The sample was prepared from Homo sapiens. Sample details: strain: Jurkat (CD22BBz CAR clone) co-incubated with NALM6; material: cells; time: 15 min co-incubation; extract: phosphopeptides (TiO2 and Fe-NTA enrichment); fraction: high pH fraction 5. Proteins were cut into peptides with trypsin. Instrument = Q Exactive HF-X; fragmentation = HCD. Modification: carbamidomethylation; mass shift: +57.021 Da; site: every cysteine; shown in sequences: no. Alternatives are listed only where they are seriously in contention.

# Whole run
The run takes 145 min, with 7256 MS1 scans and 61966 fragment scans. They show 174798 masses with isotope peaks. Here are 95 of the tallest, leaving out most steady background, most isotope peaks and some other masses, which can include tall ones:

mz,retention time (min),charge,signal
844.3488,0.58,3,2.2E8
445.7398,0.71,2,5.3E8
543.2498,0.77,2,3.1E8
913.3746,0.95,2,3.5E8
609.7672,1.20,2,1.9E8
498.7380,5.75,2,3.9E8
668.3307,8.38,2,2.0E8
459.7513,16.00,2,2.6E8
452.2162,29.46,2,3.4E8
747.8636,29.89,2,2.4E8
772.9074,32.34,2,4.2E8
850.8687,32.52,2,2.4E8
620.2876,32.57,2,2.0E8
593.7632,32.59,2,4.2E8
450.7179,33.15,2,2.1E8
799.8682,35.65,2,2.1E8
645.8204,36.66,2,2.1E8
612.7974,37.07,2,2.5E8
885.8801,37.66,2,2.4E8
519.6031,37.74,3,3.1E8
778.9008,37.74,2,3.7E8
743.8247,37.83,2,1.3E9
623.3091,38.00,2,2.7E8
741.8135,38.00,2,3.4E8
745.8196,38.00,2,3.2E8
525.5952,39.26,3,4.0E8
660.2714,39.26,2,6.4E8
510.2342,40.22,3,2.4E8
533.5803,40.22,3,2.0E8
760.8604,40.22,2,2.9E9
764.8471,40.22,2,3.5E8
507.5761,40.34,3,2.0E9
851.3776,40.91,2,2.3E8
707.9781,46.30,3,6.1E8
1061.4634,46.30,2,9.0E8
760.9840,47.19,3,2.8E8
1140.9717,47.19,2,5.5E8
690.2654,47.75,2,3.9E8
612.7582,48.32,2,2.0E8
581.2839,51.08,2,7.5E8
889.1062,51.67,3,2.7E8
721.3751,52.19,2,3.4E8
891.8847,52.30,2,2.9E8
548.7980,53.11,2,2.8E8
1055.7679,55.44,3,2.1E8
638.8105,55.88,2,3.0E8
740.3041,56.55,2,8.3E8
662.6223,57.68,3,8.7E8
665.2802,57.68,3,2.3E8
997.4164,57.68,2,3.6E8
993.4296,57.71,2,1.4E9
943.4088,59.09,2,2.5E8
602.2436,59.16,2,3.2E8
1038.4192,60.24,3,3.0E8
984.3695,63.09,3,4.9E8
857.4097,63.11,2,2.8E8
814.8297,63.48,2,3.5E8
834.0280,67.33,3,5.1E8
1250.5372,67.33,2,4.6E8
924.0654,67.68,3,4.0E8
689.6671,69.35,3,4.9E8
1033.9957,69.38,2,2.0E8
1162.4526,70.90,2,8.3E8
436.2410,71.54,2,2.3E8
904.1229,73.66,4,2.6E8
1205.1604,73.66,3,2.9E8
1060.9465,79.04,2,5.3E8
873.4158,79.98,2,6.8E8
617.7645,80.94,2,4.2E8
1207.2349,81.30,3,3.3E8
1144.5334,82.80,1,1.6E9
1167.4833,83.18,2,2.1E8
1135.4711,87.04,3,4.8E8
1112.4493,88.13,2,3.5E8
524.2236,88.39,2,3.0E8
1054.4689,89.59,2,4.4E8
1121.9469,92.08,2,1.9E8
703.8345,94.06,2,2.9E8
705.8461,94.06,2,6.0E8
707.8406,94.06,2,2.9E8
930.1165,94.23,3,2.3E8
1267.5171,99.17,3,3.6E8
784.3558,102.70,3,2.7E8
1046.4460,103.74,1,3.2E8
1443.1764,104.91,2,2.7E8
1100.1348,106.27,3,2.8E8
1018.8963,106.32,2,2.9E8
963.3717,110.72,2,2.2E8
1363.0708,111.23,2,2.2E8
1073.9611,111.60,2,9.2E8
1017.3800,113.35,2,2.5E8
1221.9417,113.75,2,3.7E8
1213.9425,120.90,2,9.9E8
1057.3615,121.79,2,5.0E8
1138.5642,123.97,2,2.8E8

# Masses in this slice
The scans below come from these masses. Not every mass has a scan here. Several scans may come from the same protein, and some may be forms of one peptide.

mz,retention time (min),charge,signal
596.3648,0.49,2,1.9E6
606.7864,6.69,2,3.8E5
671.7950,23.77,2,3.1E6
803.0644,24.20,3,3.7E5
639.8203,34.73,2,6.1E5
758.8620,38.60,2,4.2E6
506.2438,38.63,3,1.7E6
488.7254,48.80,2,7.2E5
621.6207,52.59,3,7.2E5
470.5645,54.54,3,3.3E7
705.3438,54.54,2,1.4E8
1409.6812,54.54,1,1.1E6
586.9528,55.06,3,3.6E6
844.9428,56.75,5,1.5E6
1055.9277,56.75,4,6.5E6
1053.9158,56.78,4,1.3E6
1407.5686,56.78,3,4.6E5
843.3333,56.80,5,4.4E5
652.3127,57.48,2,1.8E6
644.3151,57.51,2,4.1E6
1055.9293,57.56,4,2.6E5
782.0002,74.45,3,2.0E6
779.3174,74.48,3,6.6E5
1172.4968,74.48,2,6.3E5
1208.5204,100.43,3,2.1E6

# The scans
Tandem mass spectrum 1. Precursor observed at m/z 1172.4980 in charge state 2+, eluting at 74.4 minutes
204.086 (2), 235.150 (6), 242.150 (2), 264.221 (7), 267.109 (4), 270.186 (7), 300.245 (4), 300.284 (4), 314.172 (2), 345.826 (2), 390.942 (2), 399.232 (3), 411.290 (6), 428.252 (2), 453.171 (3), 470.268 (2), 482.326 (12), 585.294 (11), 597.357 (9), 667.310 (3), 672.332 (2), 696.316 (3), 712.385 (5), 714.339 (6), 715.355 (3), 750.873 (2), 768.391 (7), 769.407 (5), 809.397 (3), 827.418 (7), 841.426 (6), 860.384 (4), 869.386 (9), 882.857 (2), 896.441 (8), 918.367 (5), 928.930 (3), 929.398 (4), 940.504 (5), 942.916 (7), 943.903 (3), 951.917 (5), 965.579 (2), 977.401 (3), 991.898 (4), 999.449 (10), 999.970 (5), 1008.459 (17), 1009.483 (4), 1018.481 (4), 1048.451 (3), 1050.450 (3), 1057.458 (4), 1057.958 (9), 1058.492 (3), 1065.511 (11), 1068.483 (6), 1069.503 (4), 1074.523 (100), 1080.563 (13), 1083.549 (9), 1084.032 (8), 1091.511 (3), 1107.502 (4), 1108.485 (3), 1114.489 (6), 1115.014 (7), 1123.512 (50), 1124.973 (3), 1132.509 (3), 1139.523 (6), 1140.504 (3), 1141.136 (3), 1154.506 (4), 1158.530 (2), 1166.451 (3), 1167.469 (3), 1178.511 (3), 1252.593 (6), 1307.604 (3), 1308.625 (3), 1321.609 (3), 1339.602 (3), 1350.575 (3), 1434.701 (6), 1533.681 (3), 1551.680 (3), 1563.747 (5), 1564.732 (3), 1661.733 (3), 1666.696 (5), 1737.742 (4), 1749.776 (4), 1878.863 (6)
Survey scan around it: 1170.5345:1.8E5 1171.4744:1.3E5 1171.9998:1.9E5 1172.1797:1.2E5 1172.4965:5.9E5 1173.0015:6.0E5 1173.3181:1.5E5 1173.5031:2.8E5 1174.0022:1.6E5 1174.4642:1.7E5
First choice: K(+4)HEADELS(ph)GDAS(ph)VEDDAFIK(+4) [almost certain]
Protein: SAFB-like transcription modulator (SLTM, Q9NWH9)
Ions assigned: 264.221 y_2; 270.186 b_2; 399.232 b_3; 411.290 y_3; 453.171 int. HEAD; 470.268 b_4; 482.326 y_4; 585.294 b_5; 597.357 y_5; 696.316 b_6-H2O; 712.385 y_6; 714.339 b_6; 809.397 b_7-H2O; 827.418 b_7; 841.426 y_7; 882.857 b_16-H3PO4²⁺; 896.441 b_8-H3PO4; 918.367 b_17-H3PO4²⁺; 940.504 y_8; 977.401 b_8-NH3; 991.898 b_18-H3PO4²⁺; 1048.451 b_19-H3PO4²⁺; 1057.458 y_19-H3PO4²⁺; 1057.958 y_19-H3PO4²⁺+i; 1068.483 b_10-H3PO4; 1080.563 y_10-H3PO4; 1107.502 y_9; 1123.512 prec-H3PO4²⁺; 1139.523 b_11-H3PO4; 1166.451 b_10; 1178.511 y_10; 1252.593 y_12-H3PO4; 1350.575 y_12; 1661.733 y_15-H3PO4

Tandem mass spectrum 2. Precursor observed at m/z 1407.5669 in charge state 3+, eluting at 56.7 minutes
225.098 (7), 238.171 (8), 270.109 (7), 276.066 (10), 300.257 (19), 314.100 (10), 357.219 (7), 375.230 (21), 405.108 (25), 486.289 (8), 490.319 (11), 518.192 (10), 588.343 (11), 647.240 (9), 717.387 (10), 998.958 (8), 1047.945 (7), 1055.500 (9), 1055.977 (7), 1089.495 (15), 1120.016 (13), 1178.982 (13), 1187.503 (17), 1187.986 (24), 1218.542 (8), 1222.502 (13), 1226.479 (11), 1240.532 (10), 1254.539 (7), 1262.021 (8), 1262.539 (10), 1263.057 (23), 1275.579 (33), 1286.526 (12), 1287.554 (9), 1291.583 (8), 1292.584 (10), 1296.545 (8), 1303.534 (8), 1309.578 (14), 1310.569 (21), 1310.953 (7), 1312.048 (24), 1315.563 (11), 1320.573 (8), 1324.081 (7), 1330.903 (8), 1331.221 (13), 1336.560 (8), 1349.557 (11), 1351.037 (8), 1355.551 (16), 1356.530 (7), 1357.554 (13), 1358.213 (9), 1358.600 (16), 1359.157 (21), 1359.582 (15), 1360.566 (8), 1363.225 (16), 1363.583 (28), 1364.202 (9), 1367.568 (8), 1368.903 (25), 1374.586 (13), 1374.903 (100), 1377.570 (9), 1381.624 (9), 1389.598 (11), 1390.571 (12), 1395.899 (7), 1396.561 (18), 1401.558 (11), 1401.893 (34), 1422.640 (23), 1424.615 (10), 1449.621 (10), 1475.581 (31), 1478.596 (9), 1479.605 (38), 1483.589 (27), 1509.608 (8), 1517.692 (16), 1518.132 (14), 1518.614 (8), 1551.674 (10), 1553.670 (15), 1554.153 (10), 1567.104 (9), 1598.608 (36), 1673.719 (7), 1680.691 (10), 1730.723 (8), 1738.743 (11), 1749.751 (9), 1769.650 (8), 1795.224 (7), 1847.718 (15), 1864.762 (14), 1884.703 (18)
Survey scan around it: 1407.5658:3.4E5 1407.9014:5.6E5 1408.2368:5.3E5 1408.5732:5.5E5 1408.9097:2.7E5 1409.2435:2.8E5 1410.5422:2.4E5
First choice: DCELENQEAHEQDGNDELK(+4)DS(ph)EEFGENEEENVHSK(+4) [almost certain]
Protein: SAFB-like transcription modulator (SLTM, Q9NWH9)
Ions assigned: 225.098 int. HS; 238.171 y_2; 276.066 b_2; 357.219 y_3-H2O; 375.230 y_3; 405.108 b_3; 518.192 b_4; 588.343 y_5; 647.240 b_5; 717.387 y_6; 998.958 y_17-H3PO4²⁺; 1047.945 y_17²⁺; 1055.500 y_18-H3PO4²⁺; 1089.495 y_9; 1120.016 y_19-H3PO4²⁺; 1178.982 b_20-NH3²⁺; 1187.503 b_20²⁺; 1218.542 y_10; 1226.479 b_10; 1263.057 y_22-H3PO4²⁺; 1275.579 y_11; 1286.526 b_22-H3PO4²⁺; 1303.534 y_22-NH3²⁺; 1312.048 y_22²⁺; 1320.573 y_23-H3PO4²⁺; 1351.037 b_23-H3PO4²⁺; 1360.566 y_23-H2O²⁺; 1374.903 prec-H3PO4³⁺; 1401.558 prec-H2O³⁺; 1401.893 prec-NH3³⁺; 1422.640 y_12; 1424.615 y_24-H2O²⁺; 1483.589 b_12; 1551.674 y_13; 1598.608 b_13; 1730.723 y_29²⁺; 1738.743 y_30-H3PO4²⁺; 1749.751 y_15-H3PO4; 1769.650 b_15; 1847.718 y_15; 1864.762 y_16-H3PO4; 1884.703 b_16

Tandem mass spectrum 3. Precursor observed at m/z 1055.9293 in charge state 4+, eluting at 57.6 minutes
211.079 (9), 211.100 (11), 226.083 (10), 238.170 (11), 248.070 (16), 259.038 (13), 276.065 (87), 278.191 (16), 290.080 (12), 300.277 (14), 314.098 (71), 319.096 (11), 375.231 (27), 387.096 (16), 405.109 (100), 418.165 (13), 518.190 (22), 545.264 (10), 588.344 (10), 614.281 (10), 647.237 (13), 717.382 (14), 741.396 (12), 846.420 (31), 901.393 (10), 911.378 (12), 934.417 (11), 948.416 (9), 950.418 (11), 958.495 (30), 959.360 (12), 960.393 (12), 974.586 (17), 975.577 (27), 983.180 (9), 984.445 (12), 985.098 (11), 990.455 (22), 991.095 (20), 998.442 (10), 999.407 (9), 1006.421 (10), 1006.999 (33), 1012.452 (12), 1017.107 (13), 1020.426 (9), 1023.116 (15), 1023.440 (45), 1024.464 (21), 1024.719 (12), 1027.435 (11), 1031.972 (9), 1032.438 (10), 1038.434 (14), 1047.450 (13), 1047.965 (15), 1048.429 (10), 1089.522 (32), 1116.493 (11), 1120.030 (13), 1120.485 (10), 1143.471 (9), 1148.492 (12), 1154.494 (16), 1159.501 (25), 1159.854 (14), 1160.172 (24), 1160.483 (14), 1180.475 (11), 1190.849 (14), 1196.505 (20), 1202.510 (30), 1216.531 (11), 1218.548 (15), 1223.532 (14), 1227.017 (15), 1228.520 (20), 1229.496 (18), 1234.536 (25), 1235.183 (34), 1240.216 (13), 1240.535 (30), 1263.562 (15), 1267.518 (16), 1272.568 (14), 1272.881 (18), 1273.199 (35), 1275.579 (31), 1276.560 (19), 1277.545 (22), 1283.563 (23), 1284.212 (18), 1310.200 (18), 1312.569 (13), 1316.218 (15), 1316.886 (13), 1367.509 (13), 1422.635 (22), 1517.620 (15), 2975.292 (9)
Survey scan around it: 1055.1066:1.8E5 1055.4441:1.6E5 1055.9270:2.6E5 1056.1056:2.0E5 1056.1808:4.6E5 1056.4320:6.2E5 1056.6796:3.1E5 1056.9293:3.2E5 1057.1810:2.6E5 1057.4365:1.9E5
Same neutral mass as scan 2, in a different charge state. Recurring here: scan 2's b_5, y_2, y_3, y_5, y_6, y_10, y_11 and y_12.
First choice: DCELENQEAHEQDGNDELK(+4)DS(ph)EEFGENEEENVHSK(+4) [highly likely]
Protein: SAFB-like transcription modulator (SLTM, Q9NWH9)
Ions assigned: 238.170 y_2; 248.070 a_2; 276.065 b_2; 375.231 y_3; 387.096 b_3-H2O; 405.109 b_3; 518.190 b_4; 545.264 y_9²⁺; 588.344 y_5; 647.237 b_5; 717.382 y_6; 846.420 y_7; 1089.522 y_9; 1120.030 y_19-H3PO4²⁺; 1160.483 y_19-NH3²⁺; 1218.548 y_10; 1234.536 y_21-H3PO4²⁺; 1235.183 y_31³⁺; 1272.881 y_32³⁺; 1275.579 y_11; 1283.563 y_21²⁺; 1422.635 y_12; 1517.620 b_26-H3PO4²⁺

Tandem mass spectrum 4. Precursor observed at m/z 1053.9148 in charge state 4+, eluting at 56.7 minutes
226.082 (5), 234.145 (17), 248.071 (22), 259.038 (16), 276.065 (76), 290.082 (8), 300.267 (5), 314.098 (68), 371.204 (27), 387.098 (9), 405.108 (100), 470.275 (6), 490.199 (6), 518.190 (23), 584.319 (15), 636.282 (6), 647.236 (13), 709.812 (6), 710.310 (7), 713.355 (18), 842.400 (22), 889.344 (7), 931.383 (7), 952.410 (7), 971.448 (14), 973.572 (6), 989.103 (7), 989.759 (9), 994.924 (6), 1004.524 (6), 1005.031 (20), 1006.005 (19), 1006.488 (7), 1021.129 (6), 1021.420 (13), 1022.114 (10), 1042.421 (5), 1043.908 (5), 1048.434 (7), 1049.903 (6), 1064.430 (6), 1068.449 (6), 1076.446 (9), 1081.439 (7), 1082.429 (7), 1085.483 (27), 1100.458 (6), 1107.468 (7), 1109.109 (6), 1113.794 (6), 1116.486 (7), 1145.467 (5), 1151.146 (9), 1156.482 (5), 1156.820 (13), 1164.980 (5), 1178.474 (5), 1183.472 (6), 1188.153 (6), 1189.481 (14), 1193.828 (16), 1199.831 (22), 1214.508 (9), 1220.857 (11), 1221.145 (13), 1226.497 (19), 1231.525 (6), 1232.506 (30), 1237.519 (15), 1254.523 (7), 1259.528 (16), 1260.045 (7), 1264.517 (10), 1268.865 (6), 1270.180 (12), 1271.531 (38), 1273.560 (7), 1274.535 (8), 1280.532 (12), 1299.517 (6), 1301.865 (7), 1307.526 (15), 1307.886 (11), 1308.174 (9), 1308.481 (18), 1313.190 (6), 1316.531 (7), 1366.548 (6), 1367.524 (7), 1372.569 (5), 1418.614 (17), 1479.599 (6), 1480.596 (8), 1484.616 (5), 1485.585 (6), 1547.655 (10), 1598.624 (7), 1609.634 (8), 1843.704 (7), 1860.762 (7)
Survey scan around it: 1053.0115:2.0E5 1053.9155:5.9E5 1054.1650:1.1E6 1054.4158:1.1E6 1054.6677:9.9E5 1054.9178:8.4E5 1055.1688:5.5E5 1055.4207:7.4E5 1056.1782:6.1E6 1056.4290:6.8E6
Against scan 2, the neutral mass is about 8.05 Da lighter. Shared peaks include that scan's b_2, b_3, b_4, b_5, b_10 and b_13. Shifted by that mass, divided by the ion's charge: scan 2's y_17²⁺ to 1043.908.
First choice: DCELENQEAHEQDGNDELKDS(ph)EEFGENEEENVHSK [almost certain]
Protein: SAFB-like transcription modulator (SLTM, Q9NWH9)
Ions assigned: 234.145 y_2; 248.071 a_2; 276.065 b_2; 290.082 int. CE; 371.204 y_3; 387.098 b_3-H2O; 405.108 b_3; 470.275 y_4; 490.199 a_4; 518.190 b_4; 584.319 y_5; 636.282 y_11²⁺; 647.236 b_5; 709.812 y_12²⁺; 710.310 y_12²⁺+i; 713.355 y_6; 842.400 y_7; 889.344 b_7; 971.448 y_8; 994.924 y_17-H3PO4²⁺; 1043.908 y_17²⁺; 1068.449 y_9-NH3; 1085.483 y_9; 1100.458 y_18²⁺; 1156.482 y_19-NH3²⁺; 1164.980 y_19²⁺; 1189.481 y_30³⁺; 1214.508 y_10; 1226.497 b_10; 1232.506 y_31³⁺; 1254.523 y_11-NH3; 1270.180 y_32³⁺; 1271.531 y_11; 1299.517 y_22-NH3²⁺; 1313.190 y_33³⁺; 1316.531 y_23-H3PO4²⁺; 1366.548 y_34³⁺; 1418.614 y_12; 1485.585 y_25-NH3²⁺; 1547.655 y_13; 1598.624 b_13; 1843.704 y_15; 1860.762 y_16-H3PO4

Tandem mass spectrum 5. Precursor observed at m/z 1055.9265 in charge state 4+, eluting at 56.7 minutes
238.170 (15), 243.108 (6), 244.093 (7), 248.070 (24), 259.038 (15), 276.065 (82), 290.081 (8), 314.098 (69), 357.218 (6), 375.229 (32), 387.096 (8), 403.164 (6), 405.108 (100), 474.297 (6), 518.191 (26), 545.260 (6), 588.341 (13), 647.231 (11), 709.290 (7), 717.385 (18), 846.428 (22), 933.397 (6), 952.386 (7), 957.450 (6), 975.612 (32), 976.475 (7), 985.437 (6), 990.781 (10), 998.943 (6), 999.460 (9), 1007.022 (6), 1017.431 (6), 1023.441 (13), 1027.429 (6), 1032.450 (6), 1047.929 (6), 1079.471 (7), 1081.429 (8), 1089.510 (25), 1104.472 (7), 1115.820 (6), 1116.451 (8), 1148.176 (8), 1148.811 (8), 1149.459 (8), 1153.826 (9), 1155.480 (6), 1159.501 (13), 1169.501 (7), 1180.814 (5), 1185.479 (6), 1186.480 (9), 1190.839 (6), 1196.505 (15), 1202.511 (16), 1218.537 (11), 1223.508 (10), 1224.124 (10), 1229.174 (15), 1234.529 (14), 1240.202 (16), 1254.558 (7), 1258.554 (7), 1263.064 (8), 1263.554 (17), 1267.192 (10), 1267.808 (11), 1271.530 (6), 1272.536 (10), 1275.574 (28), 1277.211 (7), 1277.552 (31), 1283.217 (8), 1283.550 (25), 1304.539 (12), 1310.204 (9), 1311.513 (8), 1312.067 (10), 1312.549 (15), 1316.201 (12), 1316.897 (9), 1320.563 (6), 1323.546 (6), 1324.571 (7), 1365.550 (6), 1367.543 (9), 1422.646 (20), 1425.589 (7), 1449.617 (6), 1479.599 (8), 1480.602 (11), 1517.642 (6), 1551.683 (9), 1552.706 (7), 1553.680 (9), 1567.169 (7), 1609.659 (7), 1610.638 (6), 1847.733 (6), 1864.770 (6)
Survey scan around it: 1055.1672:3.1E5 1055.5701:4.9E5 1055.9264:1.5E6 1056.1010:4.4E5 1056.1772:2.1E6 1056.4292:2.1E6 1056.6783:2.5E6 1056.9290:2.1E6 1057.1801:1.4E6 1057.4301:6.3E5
The same neutral mass as scan 2, in a different charge state and at about the same time. The peaks in common include scan 2's y_6, y_9, y_10, y_11, y_12, y_13, y_15 and y_17²⁺.
First choice: DCELENQEAHEQDGNDELK(+4)DS(ph)EEFGENEEENVHSK(+4) [almost certain]
Protein: SAFB-like transcription modulator (SLTM, Q9NWH9)
Ions assigned: 238.170 y_2; 243.108 int. NQ; 244.093 int. EN; 248.070 a_2; 276.065 b_2; 290.081 int. CE; 357.218 y_3-H2O; 375.229 y_3; 387.096 b_3-H2O; 403.164 int. CEL; 405.108 b_3; 474.297 y_4; 518.191 b_4; 545.260 y_9²⁺; 588.341 y_5; 647.231 b_5; 717.385 y_6; 846.428 y_7; 957.450 y_8-H2O; 998.943 y_17-H3PO4²⁺; 1047.929 y_17²⁺; 1089.510 y_9; 1104.472 y_18²⁺; 1218.537 y_10; 1258.554 y_11-NH3; 1263.064 y_22-H3PO4²⁺; 1275.574 y_11; 1283.550 y_21²⁺; 1320.563 y_23-H3PO4²⁺; 1422.646 y_12; 1517.642 y_26-H3PO4²⁺; 1551.683 y_13; 1847.733 y_15; 1864.770 y_16-H3PO4

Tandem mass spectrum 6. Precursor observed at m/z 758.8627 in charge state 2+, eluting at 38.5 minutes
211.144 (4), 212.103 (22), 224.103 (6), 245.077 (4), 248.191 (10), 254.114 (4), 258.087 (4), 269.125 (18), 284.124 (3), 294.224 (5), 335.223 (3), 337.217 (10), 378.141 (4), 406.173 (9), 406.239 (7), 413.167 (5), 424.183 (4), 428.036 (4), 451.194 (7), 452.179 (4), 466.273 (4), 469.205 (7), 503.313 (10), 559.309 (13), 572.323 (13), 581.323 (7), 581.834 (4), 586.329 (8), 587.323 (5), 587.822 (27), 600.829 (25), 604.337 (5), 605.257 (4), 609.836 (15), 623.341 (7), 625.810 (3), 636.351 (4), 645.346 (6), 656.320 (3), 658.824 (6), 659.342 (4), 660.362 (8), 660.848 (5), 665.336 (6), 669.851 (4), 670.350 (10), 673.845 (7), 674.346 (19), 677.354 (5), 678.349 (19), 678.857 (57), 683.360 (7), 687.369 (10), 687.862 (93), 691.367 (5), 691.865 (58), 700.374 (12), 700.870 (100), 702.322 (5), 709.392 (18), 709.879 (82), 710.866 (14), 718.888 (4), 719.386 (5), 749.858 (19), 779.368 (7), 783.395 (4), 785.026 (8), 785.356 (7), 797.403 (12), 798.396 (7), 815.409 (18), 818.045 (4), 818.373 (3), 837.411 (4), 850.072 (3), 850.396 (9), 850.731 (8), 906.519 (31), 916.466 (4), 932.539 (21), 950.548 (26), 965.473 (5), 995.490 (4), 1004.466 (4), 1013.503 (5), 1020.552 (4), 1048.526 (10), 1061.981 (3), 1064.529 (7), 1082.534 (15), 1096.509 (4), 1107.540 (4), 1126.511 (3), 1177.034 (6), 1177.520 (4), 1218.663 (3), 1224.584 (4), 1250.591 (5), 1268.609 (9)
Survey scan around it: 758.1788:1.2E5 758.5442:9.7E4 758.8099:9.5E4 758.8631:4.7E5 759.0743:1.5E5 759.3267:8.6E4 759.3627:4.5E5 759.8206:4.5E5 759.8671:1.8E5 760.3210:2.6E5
First choice: EAGPNPSR(+6)PTS(ph)WK(+4) [highly likely]
Protein: SAFB-like transcription modulator (SLTM, Q9NWH9)
Ions assigned: 269.125 int. GPN; 337.217 y_2; 406.239 y_3-H3PO4; 451.194 b_5-H2O; 452.179 b_5-NH3; 469.205 b_5; 581.323 y_10-H3PO4²⁺; 604.337 y_5-H3PO4; 605.257 y_4; 609.836 y_11-H3PO4²⁺; 645.346 y_12-H3PO4²⁺; 658.824 y_11²⁺; 702.322 y_5; 709.879 prec-H3PO4²⁺; 749.858 prec-H2O²⁺; 797.403 b_8-H2O; 798.396 b_8-NH3; 815.409 b_8; 950.548 y_8-H3PO4; 995.490 b_10-H2O; 1013.503 b_10; 1048.526 y_8; 1082.534 b_11-H3PO4; 1218.663 y_11-H3PO4; 1268.609 b_12-H3PO4

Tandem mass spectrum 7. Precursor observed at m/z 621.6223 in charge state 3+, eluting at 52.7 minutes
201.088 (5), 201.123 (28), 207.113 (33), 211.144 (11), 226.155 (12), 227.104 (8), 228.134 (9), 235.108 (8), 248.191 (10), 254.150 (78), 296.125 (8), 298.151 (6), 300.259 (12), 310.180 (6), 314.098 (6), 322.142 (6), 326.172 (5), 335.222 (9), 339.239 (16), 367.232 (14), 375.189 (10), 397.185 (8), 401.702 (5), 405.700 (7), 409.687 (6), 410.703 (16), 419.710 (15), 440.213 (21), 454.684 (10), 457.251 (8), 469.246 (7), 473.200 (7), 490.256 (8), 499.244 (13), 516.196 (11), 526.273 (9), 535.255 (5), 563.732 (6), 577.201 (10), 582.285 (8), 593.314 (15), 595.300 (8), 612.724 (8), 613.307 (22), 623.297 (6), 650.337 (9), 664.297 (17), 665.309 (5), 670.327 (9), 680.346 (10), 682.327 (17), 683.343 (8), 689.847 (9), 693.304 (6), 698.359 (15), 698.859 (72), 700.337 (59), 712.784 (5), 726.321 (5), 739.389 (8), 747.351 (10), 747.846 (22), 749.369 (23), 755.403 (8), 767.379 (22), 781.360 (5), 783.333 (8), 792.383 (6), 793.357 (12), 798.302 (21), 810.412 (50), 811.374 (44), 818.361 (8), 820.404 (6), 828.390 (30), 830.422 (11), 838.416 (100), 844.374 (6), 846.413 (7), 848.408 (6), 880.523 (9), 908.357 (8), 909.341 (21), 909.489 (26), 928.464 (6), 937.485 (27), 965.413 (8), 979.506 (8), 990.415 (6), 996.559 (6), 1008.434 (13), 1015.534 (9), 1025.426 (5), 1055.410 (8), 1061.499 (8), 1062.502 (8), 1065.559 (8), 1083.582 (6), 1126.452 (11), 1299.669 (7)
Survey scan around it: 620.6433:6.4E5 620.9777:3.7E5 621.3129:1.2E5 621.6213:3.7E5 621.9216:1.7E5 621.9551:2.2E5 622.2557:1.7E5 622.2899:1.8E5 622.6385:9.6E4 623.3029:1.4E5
First choice: GR(+6)FPESSAVQSSS(ph)FER(+6) [more likely than not] / GR(+6)FPESSAVQSS(ph)SFER(+6) [less likely]
Positional isomers that this scan does not fully resolve.
Protein: SAFB-like transcription modulator (SLTM, Q9NWH9)
Ions assigned, assuming the first: 310.180 y_2; 375.189 b_7-H2O²⁺; 410.703 b_8-H2O²⁺; 419.710 b_8²⁺; 454.684 y_7-H2O²⁺; 457.251 y_3; 469.246 b_9²⁺; 526.273 y_4-H3PO4; 593.314 b_5; 613.307 y_5-H3PO4; 680.346 b_6; 700.337 y_6-H3PO4; 739.389 a_7; 749.369 b_7-H2O; 767.379 b_7; 820.404 b_8-H2O; 828.390 y_7-H3PO4; 838.416 b_8; 908.357 y_7-H2O; 909.341 y_7-NH3; 909.489 a_9; 937.485 b_9

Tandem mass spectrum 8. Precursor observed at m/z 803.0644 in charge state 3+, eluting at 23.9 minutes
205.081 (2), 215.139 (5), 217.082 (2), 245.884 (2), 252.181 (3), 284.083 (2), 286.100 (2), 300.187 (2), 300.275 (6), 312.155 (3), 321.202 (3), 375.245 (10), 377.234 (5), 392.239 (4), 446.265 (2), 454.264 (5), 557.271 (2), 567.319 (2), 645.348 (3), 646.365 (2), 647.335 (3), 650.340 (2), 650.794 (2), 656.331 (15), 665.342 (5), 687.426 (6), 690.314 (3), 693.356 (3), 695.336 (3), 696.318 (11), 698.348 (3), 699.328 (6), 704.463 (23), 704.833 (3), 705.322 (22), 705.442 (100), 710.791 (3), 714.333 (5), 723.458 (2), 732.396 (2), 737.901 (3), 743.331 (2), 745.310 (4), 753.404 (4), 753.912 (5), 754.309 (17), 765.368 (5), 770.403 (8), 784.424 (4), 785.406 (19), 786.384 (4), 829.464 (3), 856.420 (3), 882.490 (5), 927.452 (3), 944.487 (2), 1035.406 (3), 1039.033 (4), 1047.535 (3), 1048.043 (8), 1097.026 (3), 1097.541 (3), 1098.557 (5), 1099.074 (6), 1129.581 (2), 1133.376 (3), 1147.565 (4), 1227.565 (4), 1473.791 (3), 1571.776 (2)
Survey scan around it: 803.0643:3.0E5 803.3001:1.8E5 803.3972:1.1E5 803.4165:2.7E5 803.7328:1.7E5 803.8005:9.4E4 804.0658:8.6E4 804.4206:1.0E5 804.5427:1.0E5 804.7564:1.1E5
First choice: ITDSEASK(+4)PK(+4)DGQDAIAQS(ph)PEK(+4) [highly likely]
Protein: SAFB-like transcription modulator (SLTM, Q9NWH9)
Ions assigned: 215.139 b_2; 312.155 b_3-H2O; 377.234 y_3; 645.348 y_6-H3PO4; 743.331 y_6; 765.368 y_21³⁺; 770.403 prec-H3PO4³⁺; 786.384 y_14²⁺; 829.464 y_8-H3PO4; 856.420 y_7; 882.490 y_17-H3PO4²⁺; 927.452 y_8; 944.487 y_9-H3PO4; 1048.043 y_20-H3PO4²⁺; 1097.026 y_20²⁺; 1098.557 y_21-H3PO4²⁺; 1129.581 y_11-H3PO4; 1147.565 y_21²⁺; 1227.565 y_11; 1473.791 y_14-H3PO4; 1571.776 y_14

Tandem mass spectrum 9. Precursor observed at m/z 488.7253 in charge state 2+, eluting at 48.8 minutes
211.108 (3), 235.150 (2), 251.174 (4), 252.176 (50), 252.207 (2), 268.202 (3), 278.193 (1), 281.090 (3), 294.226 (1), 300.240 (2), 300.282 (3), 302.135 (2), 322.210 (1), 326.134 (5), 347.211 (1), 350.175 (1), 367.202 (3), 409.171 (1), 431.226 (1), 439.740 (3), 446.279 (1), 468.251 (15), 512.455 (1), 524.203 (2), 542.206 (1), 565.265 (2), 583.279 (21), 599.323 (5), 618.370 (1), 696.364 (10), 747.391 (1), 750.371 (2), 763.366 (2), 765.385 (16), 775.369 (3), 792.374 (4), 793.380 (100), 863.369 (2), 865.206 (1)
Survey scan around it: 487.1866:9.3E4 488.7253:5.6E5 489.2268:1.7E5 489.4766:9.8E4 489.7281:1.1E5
First choice: LS(ph)LDTDAR(+6) [almost certain]
Protein: SAFB-like transcription modulator (SLTM, Q9NWH9)
Ions assigned: 235.150 y_2-NH3; 252.176 y_2; 281.090 b_2; 350.175 y_3-NH3; 367.202 y_3; 439.740 prec-H3PO4²⁺; 468.251 y_4; 565.265 y_5-H2O; 583.279 y_5; 696.364 y_6; 765.385 y_7-H3PO4; 863.369 y_7

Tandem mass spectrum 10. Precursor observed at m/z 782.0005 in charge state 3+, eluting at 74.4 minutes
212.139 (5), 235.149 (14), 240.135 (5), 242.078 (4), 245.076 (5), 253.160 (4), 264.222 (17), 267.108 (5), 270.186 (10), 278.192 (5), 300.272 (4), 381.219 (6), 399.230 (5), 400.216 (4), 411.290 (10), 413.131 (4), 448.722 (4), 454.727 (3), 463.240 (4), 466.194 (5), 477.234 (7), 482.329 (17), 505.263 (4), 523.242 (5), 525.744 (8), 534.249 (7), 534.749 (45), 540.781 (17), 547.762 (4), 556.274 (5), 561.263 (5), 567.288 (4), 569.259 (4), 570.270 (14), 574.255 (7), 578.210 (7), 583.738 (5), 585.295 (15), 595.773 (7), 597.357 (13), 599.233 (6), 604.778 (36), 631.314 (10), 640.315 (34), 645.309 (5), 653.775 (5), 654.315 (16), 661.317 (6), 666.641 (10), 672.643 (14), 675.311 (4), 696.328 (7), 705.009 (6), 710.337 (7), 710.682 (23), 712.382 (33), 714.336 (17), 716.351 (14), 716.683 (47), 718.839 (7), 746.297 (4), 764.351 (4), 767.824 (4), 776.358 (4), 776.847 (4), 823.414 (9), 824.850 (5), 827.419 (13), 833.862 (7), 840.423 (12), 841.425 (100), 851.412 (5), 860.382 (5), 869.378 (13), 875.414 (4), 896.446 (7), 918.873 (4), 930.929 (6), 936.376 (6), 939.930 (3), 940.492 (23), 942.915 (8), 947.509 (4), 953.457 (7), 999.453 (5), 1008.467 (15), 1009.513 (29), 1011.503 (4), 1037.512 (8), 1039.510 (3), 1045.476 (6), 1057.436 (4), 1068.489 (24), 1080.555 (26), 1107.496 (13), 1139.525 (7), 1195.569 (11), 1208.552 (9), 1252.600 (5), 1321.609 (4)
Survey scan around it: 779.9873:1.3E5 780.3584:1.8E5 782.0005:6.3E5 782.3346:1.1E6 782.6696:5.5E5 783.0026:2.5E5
Same neutral mass as scan 1, in a different charge state and at about the same time. Recurring here: scan 1's y_2, y_3, y_4, y_5, y_6, y_7, y_8 and y_9.
First choice: K(+4)HEADELS(ph)GDAS(ph)VEDDAFIK(+4) [almost certain]
Protein: SAFB-like transcription modulator (SLTM, Q9NWH9)
Ions assigned: 245.076 int. DE; 253.160 b_2-NH3; 264.222 y_2; 267.108 int. HE; 270.186 b_2; 381.219 b_3-H2O; 399.230 b_3; 411.290 y_3; 448.722 b_8-H3PO4²⁺; 477.234 b_9-H3PO4²⁺; 482.329 y_4; 505.263 y_9-H3PO4²⁺; 534.749 b_10-H3PO4²⁺; 540.781 y_10-H3PO4²⁺; 567.288 b_5-H2O; 570.270 b_11-H3PO4²⁺; 583.738 b_10²⁺; 585.295 b_5; 597.357 y_5; 696.328 b_6-H2O; 712.382 y_6; 714.336 b_6; 767.824 b_14-H3PO4²⁺; 823.414 y_7-H2O; 827.419 b_7; 841.425 y_7; 896.446 b_8-H3PO4; 940.492 y_8; 953.457 b_9-H3PO4; 1009.513 y_9-H3PO4; 1068.489 b_10-H3PO4; 1080.555 y_10-H3PO4; 1107.496 y_9; 1139.525 b_11-H3PO4; 1195.569 y_11-H3PO4; 1252.600 y_12-H3PO4

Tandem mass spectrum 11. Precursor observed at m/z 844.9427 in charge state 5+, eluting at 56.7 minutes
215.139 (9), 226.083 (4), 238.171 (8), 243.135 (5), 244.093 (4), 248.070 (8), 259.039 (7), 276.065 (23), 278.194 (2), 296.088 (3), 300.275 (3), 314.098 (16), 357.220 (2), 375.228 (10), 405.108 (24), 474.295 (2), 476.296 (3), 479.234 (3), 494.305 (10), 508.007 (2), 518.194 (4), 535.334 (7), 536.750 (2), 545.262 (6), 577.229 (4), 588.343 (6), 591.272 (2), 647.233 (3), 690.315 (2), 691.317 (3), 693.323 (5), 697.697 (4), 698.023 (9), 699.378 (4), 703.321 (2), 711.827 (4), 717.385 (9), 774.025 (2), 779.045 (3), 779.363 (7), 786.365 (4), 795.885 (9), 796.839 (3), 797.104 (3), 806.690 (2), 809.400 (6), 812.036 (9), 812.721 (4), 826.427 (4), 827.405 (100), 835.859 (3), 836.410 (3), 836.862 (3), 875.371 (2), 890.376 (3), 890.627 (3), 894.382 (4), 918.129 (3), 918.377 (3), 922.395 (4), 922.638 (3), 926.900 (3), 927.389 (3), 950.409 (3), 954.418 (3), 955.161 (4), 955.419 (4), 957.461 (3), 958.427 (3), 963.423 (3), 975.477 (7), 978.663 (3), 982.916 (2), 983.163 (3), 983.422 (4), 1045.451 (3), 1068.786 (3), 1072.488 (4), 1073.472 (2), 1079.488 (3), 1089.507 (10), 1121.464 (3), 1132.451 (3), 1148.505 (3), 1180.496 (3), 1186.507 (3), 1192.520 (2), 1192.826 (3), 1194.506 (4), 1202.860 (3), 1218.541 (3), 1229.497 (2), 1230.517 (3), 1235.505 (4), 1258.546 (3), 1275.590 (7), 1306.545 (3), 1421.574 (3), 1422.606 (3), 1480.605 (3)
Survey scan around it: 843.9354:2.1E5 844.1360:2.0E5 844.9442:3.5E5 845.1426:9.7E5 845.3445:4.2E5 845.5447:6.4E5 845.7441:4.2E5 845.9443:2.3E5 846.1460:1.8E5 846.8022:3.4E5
Same neutral mass as scan 5, in a different charge state and at about the same time. The peaks in common include that scan's y_3, y_4, y_5, y_6, y_9, y_9²⁺, y_10 and y_11.
First choice: DCELENQEAHEQDGNDELK(+4)DS(ph)EEFGENEEENVHSK(+4) [highly likely]
Protein: SAFB-like transcription modulator (SLTM, Q9NWH9)
Ions assigned: 238.171 y_2; 248.070 a_2; 276.065 b_2; 357.220 y_3-H2O; 375.228 y_3; 405.108 b_3; 474.295 y_4; 479.234 y_8-H2O²⁺; 518.194 b_4; 536.750 y_9-NH3²⁺; 545.262 y_9²⁺; 588.343 y_5; 647.233 b_5; 699.378 y_6-H2O; 703.321 y_12-NH3²⁺; 711.827 y_12²⁺; 717.385 y_6; 875.371 y_15-H3PO4²⁺; 957.461 y_8-H2O; 958.427 y_8-NH3; 975.477 y_8; 1072.488 y_9-NH3; 1089.507 y_9; 1121.464 b_19-NH3²⁺; 1218.541 y_10; 1258.546 y_11-NH3; 1275.590 y_11

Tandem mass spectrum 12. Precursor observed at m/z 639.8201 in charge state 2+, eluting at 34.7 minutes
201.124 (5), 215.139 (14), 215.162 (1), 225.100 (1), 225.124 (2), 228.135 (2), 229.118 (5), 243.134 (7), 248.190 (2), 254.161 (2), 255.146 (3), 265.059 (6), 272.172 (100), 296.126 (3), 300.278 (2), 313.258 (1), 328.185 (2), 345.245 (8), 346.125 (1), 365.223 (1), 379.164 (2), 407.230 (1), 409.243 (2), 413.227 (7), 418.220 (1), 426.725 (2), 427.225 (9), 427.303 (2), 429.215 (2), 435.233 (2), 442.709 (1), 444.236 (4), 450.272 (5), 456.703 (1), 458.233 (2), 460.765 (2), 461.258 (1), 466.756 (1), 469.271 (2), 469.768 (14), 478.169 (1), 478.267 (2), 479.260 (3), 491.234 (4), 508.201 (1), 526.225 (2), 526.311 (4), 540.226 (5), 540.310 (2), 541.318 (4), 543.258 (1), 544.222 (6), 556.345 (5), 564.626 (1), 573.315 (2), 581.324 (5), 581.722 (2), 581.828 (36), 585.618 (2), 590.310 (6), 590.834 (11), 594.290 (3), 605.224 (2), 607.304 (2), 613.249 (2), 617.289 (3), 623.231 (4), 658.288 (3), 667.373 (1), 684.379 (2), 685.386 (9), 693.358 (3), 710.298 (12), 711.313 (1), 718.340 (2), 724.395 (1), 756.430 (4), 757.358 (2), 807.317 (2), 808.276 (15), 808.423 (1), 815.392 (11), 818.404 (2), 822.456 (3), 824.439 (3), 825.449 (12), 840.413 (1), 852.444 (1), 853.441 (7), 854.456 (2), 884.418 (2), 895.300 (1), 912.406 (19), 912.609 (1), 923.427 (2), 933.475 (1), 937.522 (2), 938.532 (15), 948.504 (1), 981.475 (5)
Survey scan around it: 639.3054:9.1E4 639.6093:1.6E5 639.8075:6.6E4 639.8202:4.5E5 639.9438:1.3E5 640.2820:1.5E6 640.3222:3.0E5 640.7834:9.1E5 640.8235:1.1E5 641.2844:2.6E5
First choice: ELLS(ph)AEENK(+4)R(+6) [almost certain]
Protein: SAFB-like transcription modulator (SLTM, Q9NWH9)
Ions assigned: 215.139 a_2; 225.124 b_2-H2O; 243.134 b_2; 313.258 y_2; 413.227 y_7-H3PO4²⁺; 427.303 y_3; 469.768 y_8-H3PO4²⁺; 526.311 y_9-H3PO4²⁺; 556.345 y_4; 590.834 prec-H3PO4²⁺; 667.373 y_5-H2O; 685.386 y_5; 756.430 y_6; 825.449 y_7-H3PO4; 923.427 y_7; 938.532 y_8-H3PO4

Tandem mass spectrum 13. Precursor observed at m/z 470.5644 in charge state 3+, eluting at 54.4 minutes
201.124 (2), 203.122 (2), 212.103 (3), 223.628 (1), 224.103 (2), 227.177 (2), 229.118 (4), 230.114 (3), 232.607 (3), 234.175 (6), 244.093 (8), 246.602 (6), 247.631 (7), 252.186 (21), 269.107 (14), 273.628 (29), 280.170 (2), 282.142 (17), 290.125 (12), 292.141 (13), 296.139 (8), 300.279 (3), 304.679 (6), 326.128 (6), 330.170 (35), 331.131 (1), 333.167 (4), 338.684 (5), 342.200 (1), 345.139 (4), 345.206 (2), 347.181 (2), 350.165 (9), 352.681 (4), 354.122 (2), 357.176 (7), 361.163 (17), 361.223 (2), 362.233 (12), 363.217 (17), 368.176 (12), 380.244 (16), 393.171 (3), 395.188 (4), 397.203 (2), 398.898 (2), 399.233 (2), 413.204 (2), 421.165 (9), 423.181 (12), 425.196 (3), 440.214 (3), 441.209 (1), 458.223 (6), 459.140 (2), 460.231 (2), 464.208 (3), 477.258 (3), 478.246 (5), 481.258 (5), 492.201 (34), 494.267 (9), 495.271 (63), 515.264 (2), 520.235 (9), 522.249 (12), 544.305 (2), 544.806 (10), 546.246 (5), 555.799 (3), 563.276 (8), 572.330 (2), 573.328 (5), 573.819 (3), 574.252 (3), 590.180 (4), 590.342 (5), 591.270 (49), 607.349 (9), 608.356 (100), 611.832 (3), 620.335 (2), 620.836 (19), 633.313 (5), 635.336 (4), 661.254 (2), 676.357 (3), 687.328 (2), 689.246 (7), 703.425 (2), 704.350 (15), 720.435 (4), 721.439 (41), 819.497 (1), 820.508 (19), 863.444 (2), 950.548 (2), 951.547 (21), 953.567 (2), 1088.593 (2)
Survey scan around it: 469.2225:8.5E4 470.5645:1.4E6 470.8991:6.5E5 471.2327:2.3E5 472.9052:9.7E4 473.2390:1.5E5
First choice: S(ph)PGHMVILDQTK(+4) [almost certain]
Protein: SAFB-like transcription modulator (SLTM, Q9NWH9)
Ions assigned: 201.124 int. LD-CO; 212.103 int. QT-H2O; 224.103 b_3-H3PO4; 227.177 int. IL; 229.118 int. LD; 230.114 int. QT; 234.175 y_2-H2O; 244.093 int. DQ; 246.602 b_5-H3PO4²⁺; 252.186 y_2; 269.107 int. HM; 292.141 int. PGH; 296.139 b_6-H3PO4²⁺; 304.679 y_5²⁺; 326.128 int. GHM; 342.200 int. ILD; 345.139 int. DQT; 352.681 b_7-H3PO4²⁺; 357.176 int. LDQ; 361.163 b_4-H3PO4; 361.223 y_6²⁺; 362.233 y_3-H2O; 363.217 y_3-NH3; 368.176 int. HMV; 380.244 y_3; 423.181 int. PGHM; 425.196 int. GHMV; 458.223 int. LDQT; 459.140 b_4; 477.258 y_4-H2O; 478.246 y_4-NH3; 481.258 int. HMVI; 492.201 b_5-H3PO4; 495.271 y_4; 522.249 int. PGHMV; 544.806 y_9²⁺; 590.180 b_5; 590.342 y_5-H2O; 591.270 b_6-H3PO4; 608.356 y_5; 635.336 int. PGHMVI; 661.254 a_6; 689.246 b_6; 703.425 y_6-H2O; 704.350 b_7-H3PO4; 721.439 y_6; 820.508 y_7; 951.547 y_8

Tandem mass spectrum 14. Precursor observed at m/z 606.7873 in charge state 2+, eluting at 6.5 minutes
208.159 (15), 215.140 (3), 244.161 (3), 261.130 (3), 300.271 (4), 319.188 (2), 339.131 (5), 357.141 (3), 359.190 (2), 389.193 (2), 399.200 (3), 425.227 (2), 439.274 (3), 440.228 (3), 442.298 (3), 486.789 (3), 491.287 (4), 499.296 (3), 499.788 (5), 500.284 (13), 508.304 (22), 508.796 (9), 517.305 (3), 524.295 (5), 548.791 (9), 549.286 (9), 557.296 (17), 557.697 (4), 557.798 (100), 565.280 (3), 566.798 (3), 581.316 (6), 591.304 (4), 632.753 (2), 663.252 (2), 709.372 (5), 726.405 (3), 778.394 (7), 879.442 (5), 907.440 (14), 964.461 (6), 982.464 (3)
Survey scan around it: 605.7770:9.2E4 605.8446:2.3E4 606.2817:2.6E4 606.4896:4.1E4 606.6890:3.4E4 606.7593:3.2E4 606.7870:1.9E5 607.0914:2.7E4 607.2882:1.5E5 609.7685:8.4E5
First choice: DR(+6)FVGQS(ph)EGK(+4) [almost certain]
Protein: SAFB-like transcription modulator (SLTM, Q9NWH9)
Ions assigned: 208.159 y_2; 261.130 b_2-NH3; 319.188 y_3-H2O; 425.227 b_3; 500.284 y_9-H3PO4²⁺; 524.295 b_4; 557.798 prec-H3PO4²⁺; 581.316 b_5; 591.304 y_6-H3PO4; 709.372 b_6; 778.394 b_7-H3PO4; 907.440 b_8-H3PO4; 964.461 b_9-H3PO4

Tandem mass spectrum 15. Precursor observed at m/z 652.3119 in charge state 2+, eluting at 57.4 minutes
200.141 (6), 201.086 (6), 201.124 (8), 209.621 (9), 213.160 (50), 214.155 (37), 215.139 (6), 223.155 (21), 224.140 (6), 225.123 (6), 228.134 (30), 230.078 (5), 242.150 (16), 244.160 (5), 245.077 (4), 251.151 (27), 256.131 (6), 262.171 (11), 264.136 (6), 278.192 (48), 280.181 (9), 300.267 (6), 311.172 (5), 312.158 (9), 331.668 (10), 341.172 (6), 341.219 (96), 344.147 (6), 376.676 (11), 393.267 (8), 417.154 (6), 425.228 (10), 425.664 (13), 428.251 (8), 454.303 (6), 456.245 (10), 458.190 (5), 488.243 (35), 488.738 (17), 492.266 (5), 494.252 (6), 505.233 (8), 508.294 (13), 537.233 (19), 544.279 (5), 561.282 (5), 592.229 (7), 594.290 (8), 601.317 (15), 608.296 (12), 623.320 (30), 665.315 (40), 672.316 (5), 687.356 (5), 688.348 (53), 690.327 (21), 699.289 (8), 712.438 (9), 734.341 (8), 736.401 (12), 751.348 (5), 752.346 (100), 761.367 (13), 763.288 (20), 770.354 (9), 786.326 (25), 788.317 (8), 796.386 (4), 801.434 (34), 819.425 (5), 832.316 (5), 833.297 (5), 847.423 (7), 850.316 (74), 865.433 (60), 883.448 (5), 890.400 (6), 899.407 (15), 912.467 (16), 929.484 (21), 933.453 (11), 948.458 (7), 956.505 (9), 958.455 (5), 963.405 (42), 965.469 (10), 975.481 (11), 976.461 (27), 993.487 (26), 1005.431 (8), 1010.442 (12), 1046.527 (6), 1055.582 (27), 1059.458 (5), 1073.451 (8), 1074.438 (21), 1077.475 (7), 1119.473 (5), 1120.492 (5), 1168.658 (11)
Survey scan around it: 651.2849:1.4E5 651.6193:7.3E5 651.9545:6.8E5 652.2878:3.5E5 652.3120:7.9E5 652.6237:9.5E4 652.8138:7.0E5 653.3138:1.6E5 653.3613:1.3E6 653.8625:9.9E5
First choice: IVQISGNS(ph)M(ox)PR(+6) [almost certain]
Protein: SAFB-like transcription modulator (SLTM, Q9NWH9)
Ions assigned: 200.141 int. VQ-CO; 201.124 int. IS; 213.160 b_2; 214.155 int. QI-CO; 228.134 int. VQ; 242.150 int. QI; 278.192 y_2; 341.219 b_3; 376.676 y_7-H3PO4²⁺; 417.154 y_7-NH3²⁺; 425.228 y_3; 425.664 y_7²⁺; 428.251 int. VQIS; 454.303 b_4; 494.252 y_4-H3PO4; 537.233 y_9-H2O²⁺; 592.229 y_4; 608.296 y_5-H3PO4; 665.315 y_6-H3PO4; 699.289 y_6-CH4SO; 752.346 y_7-H3PO4; 763.288 y_6; 786.326 y_7-CH4SO; 832.316 y_7-H2O; 833.297 y_7-NH3; 850.316 y_7; 865.433 y_8-H3PO4; 899.407 y_8-CH4SO; 963.405 y_8; 993.487 y_9-H3PO4; 1073.451 y_9-H2O; 1074.438 y_9-NH3

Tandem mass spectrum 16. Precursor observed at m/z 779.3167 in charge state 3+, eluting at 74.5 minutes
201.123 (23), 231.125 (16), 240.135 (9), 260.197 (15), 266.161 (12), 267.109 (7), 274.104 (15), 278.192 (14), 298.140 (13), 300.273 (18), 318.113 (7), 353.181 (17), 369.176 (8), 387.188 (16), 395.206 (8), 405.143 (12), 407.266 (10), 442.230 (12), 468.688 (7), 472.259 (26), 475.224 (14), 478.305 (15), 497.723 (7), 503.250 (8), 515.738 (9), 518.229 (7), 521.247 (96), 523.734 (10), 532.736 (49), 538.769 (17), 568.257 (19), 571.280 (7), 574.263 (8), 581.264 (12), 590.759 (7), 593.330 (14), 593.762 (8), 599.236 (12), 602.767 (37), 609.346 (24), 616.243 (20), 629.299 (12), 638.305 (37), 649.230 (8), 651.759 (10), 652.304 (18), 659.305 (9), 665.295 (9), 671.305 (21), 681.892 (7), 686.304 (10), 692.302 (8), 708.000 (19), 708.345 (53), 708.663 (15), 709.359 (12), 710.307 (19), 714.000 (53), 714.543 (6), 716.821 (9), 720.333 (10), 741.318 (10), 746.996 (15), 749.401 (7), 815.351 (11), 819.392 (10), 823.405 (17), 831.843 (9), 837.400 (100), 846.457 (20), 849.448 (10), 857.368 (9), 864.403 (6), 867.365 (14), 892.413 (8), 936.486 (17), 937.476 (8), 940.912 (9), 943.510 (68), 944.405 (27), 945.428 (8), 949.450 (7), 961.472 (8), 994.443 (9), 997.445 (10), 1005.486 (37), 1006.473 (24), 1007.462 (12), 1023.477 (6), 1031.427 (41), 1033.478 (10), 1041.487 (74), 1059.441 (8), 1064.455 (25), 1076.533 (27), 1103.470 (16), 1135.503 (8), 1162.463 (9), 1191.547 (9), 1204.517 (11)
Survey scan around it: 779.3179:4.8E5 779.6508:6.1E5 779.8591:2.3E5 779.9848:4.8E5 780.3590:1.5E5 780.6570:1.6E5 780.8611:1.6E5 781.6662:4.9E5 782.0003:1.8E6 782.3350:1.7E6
First choice: KHEADELS(ph)GDAS(ph)VEDDAFIK [almost certain]
Protein: SAFB-like transcription modulator (SLTM, Q9NWH9)
Ions assigned: 260.197 y_2; 266.161 b_2; 395.206 b_3; 407.266 y_3; 475.224 b_9-H3PO4²⁺; 478.305 y_4; 503.250 y_9-H3PO4²⁺; 532.736 b_10-H3PO4²⁺; 538.769 y_10-H3PO4²⁺; 568.257 b_11-H3PO4²⁺; 581.264 b_5; 593.330 y_5; 651.759 b_12-H3PO4²⁺; 692.302 b_6-H2O; 708.345 y_6; 710.307 b_6; 819.392 y_7-H2O; 823.405 b_7; 837.400 y_7; 892.413 b_8-H3PO4; 936.486 y_8; 949.450 b_9-H3PO4; 1005.486 y_9-H3PO4; 1064.455 b_10-H3PO4; 1076.533 y_10-H3PO4; 1103.470 y_9; 1135.503 b_11-H3PO4; 1162.463 b_10; 1191.547 y_11-H3PO4

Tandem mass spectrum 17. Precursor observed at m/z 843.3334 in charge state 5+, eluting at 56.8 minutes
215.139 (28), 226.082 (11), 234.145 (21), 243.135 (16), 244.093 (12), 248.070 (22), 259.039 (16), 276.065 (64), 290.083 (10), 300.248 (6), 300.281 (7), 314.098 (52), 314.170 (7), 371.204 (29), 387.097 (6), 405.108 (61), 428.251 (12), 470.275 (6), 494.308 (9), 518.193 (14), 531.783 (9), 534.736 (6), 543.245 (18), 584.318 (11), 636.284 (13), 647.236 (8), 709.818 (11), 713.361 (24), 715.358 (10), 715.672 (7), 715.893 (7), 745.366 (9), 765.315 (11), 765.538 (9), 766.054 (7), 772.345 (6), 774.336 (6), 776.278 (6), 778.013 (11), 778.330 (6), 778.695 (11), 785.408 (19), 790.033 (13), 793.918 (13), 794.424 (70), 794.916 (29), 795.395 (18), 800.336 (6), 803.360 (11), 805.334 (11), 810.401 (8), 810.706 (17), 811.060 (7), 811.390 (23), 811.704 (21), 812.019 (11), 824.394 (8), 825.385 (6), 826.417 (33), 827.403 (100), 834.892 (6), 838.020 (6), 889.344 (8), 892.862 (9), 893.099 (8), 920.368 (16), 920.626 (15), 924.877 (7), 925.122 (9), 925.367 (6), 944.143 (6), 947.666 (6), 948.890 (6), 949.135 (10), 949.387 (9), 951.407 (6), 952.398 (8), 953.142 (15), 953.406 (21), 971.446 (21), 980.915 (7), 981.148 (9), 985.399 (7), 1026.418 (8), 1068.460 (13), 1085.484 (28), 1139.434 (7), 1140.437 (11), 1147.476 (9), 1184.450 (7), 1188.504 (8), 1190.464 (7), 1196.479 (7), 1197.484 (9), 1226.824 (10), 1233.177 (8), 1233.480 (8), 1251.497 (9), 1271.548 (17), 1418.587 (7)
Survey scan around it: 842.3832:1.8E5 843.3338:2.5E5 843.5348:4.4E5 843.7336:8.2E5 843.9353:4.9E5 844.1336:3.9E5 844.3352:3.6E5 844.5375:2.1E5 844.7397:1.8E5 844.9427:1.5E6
Same neutral mass as scan 4, at another charge and at about the same time. Shared peaks include that scan's y_4, y_5, y_6, y_8, y_9, y_11, y_11²⁺ and y_12²⁺.
First choice: DCELENQEAHEQDGNDELKDS(ph)EEFGENEEENVHSK [highly likely]
Protein: SAFB-like transcription modulator (SLTM, Q9NWH9)
Ions assigned: 234.145 y_2; 248.070 a_2; 276.065 b_2; 371.204 y_3; 387.097 b_3-H2O; 405.108 b_3; 470.275 y_4; 518.193 b_4; 534.736 y_9-NH3²⁺; 543.245 y_9²⁺; 584.318 y_5; 636.284 y_11²⁺; 647.236 b_5; 709.818 y_12²⁺; 713.361 y_6; 774.336 y_13²⁺; 824.394 y_7-H2O; 825.385 y_7-NH3; 889.344 b_7; 971.446 y_8; 1068.460 y_9-NH3; 1085.484 y_9; 1197.484 y_10-NH3; 1271.548 y_11

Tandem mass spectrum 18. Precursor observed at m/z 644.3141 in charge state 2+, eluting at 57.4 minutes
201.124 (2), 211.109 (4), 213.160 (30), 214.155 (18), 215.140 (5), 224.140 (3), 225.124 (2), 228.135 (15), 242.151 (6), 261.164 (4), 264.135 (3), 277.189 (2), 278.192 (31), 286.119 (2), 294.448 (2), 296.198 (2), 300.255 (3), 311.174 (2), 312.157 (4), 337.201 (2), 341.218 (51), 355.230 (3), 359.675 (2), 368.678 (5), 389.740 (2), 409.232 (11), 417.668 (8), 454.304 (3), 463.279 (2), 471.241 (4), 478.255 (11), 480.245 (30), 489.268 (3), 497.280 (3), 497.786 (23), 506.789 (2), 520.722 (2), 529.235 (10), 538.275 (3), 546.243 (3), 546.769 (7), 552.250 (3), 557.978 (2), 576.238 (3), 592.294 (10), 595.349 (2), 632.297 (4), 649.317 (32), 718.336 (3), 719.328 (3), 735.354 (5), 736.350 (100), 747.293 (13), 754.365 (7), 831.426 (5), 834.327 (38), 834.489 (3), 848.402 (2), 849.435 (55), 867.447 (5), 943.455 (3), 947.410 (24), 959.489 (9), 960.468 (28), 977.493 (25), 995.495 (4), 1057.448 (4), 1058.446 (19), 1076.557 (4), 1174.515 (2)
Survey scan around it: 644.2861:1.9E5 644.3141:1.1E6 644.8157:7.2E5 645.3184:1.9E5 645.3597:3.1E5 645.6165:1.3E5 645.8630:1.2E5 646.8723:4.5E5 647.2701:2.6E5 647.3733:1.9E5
Against scan 15, this peptide measures about 16.00 Da lighter. Recurring here: that scan's b_2, b_3, b_4 and y_2. Shifted by that mass, divided by the ion's charge: scan 15's y_3 to 409.232, y_6 to 747.293, y_7 to 834.327, y_7²⁺ to 417.668, y_8 to 947.410.
First choice: IVQISGNS(ph)MPR(+6) [almost certain]
Protein: SAFB-like transcription modulator (SLTM, Q9NWH9)
Ions assigned: 201.124 int. IS; 213.160 b_2; 214.155 int. QI-CO; 228.135 int. VQ; 242.151 int. QI; 261.164 y_2-NH3; 278.192 y_2; 341.218 b_3; 368.678 y_7-H3PO4²⁺; 409.232 y_3; 417.668 y_7²⁺; 454.304 b_4; 478.255 y_4-H3PO4; 529.235 y_9-H2O²⁺; 592.294 y_5-H3PO4; 649.317 y_6-H3PO4; 736.350 y_7-H3PO4; 747.293 y_6; 834.327 y_7; 849.435 y_8-H3PO4; 947.410 y_8; 977.493 y_9-H3PO4; 1058.446 y_9-NH3; 1076.557 y_10-H3PO4

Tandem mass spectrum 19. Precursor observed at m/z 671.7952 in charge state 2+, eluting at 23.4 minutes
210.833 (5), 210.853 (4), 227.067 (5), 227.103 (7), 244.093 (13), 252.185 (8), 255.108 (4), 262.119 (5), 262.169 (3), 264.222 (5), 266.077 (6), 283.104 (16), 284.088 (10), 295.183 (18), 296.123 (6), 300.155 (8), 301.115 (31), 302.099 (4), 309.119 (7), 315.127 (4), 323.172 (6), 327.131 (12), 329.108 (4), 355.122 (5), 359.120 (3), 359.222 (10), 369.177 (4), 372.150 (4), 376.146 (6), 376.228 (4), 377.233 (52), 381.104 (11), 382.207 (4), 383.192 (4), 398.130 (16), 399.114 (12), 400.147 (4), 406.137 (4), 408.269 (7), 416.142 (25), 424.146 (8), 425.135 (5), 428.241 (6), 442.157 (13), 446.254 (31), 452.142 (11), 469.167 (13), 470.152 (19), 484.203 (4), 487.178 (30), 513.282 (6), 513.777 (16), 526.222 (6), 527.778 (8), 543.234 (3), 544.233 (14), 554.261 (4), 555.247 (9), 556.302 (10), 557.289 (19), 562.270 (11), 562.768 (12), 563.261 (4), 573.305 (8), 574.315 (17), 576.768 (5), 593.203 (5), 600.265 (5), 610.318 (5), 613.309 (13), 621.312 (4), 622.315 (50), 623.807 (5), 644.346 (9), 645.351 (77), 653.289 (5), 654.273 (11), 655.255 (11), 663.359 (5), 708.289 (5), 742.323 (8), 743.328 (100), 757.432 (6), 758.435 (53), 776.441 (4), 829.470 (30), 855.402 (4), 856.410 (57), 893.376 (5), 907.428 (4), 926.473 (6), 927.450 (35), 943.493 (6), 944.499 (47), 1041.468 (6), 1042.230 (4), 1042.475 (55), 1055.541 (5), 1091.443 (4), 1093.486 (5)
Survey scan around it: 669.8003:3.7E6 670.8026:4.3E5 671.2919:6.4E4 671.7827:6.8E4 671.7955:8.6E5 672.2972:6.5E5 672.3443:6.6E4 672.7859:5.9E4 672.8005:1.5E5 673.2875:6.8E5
Compared with scan 8, this peptide measures about 1064.60 Da lighter. Shared peaks include scan 8's y_3, y_6, y_7 and y_8.
First choice: DGQDAIAQS(ph)PEK(+4) [almost certain]
Protein: SAFB-like transcription modulator (SLTM, Q9NWH9)
Ions assigned: 227.103 int. PE; 244.093 int. QD; 262.169 y_2-H2O; 283.104 b_3-H2O; 284.088 b_3-NH3; 300.155 int. DAI; 301.115 b_3; 315.127 int. QDA; 359.222 y_3-H2O; 372.150 int. GQDA; 377.233 y_3; 398.130 b_4-H2O; 399.114 b_4-NH3; 416.142 b_4; 446.254 y_4-H3PO4; 469.167 b_5-H2O; 470.152 b_5-NH3; 487.178 b_5; 526.222 y_4-H2O; 544.233 y_4; 574.315 y_5-H3PO4; 576.768 y_10-H2O²⁺; 600.265 b_6; 645.351 y_6-H3PO4; 653.289 b_7-H2O; 654.273 b_7-NH3; 743.328 y_6; 758.435 y_7-H3PO4; 829.470 y_8-H3PO4; 856.410 y_7; 927.450 y_8; 944.499 y_9-H3PO4; 1042.475 y_9

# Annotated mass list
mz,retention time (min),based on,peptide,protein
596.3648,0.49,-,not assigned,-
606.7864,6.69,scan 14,DR(+6)FVGQS(ph)EGK(+4),SLTM
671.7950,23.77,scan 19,DGQDAIAQS(ph)PEK(+4),SLTM
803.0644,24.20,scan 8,ITDSEASK(+4)PK(+4)DGQDAIAQS(ph)PEK(+4),SLTM
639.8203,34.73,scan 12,ELLS(ph)AEENK(+4)R(+6),SLTM
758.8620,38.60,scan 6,EAGPNPSR(+6)PTS(ph)WK(+4),SLTM
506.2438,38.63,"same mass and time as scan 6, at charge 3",EAGPNPSR(+6)PTS(ph)WK(+4),SLTM
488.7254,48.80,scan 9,LS(ph)LDTDAR(+6),SLTM
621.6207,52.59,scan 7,GR(+6)FPESSAVQSSS(ph)FER(+6) (site uncertain),SLTM
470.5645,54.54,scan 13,S(ph)PGHMVILDQTK(+4),SLTM
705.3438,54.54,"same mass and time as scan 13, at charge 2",S(ph)PGHMVILDQTK(+4),SLTM
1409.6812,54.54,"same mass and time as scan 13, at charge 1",S(ph)PGHMVILDQTK(+4),SLTM
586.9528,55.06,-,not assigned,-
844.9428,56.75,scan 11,DCELENQEAHEQDGNDELK(+4)DS(ph)EEFGENEEENVHSK(+4),SLTM
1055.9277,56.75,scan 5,DCELENQEAHEQDGNDELK(+4)DS(ph)EEFGENEEENVHSK(+4),SLTM
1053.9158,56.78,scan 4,DCELENQEAHEQDGNDELKDS(ph)EEFGENEEENVHSK,SLTM
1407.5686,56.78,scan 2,DCELENQEAHEQDGNDELK(+4)DS(ph)EEFGENEEENVHSK(+4),SLTM
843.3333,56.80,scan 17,DCELENQEAHEQDGNDELKDS(ph)EEFGENEEENVHSK,SLTM
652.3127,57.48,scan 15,IVQISGNS(ph)M(ox)PR(+6),SLTM
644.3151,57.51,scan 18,IVQISGNS(ph)MPR(+6),SLTM
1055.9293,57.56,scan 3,DCELENQEAHEQDGNDELK(+4)DS(ph)EEFGENEEENVHSK(+4),SLTM
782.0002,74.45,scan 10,K(+4)HEADELS(ph)GDAS(ph)VEDDAFIK(+4),SLTM
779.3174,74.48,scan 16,KHEADELS(ph)GDAS(ph)VEDDAFIK,SLTM
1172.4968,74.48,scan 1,K(+4)HEADELS(ph)GDAS(ph)VEDDAFIK(+4),SLTM
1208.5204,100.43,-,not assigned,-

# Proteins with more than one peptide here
- Scans 1, 2, 3, 4, 5, 6, 7, 8, 9, 10, 11, 12, 13, 14, 15, 16, 17, 18 and 19: 11 peptides of SAFB-like transcription modulator (SLTM, Q9NWH9). These scans cover residues 86-150, 271-292, 553-564, 747-754, 777-792, 794-803, 872-884 and 1007-1017 of its 1034 residues.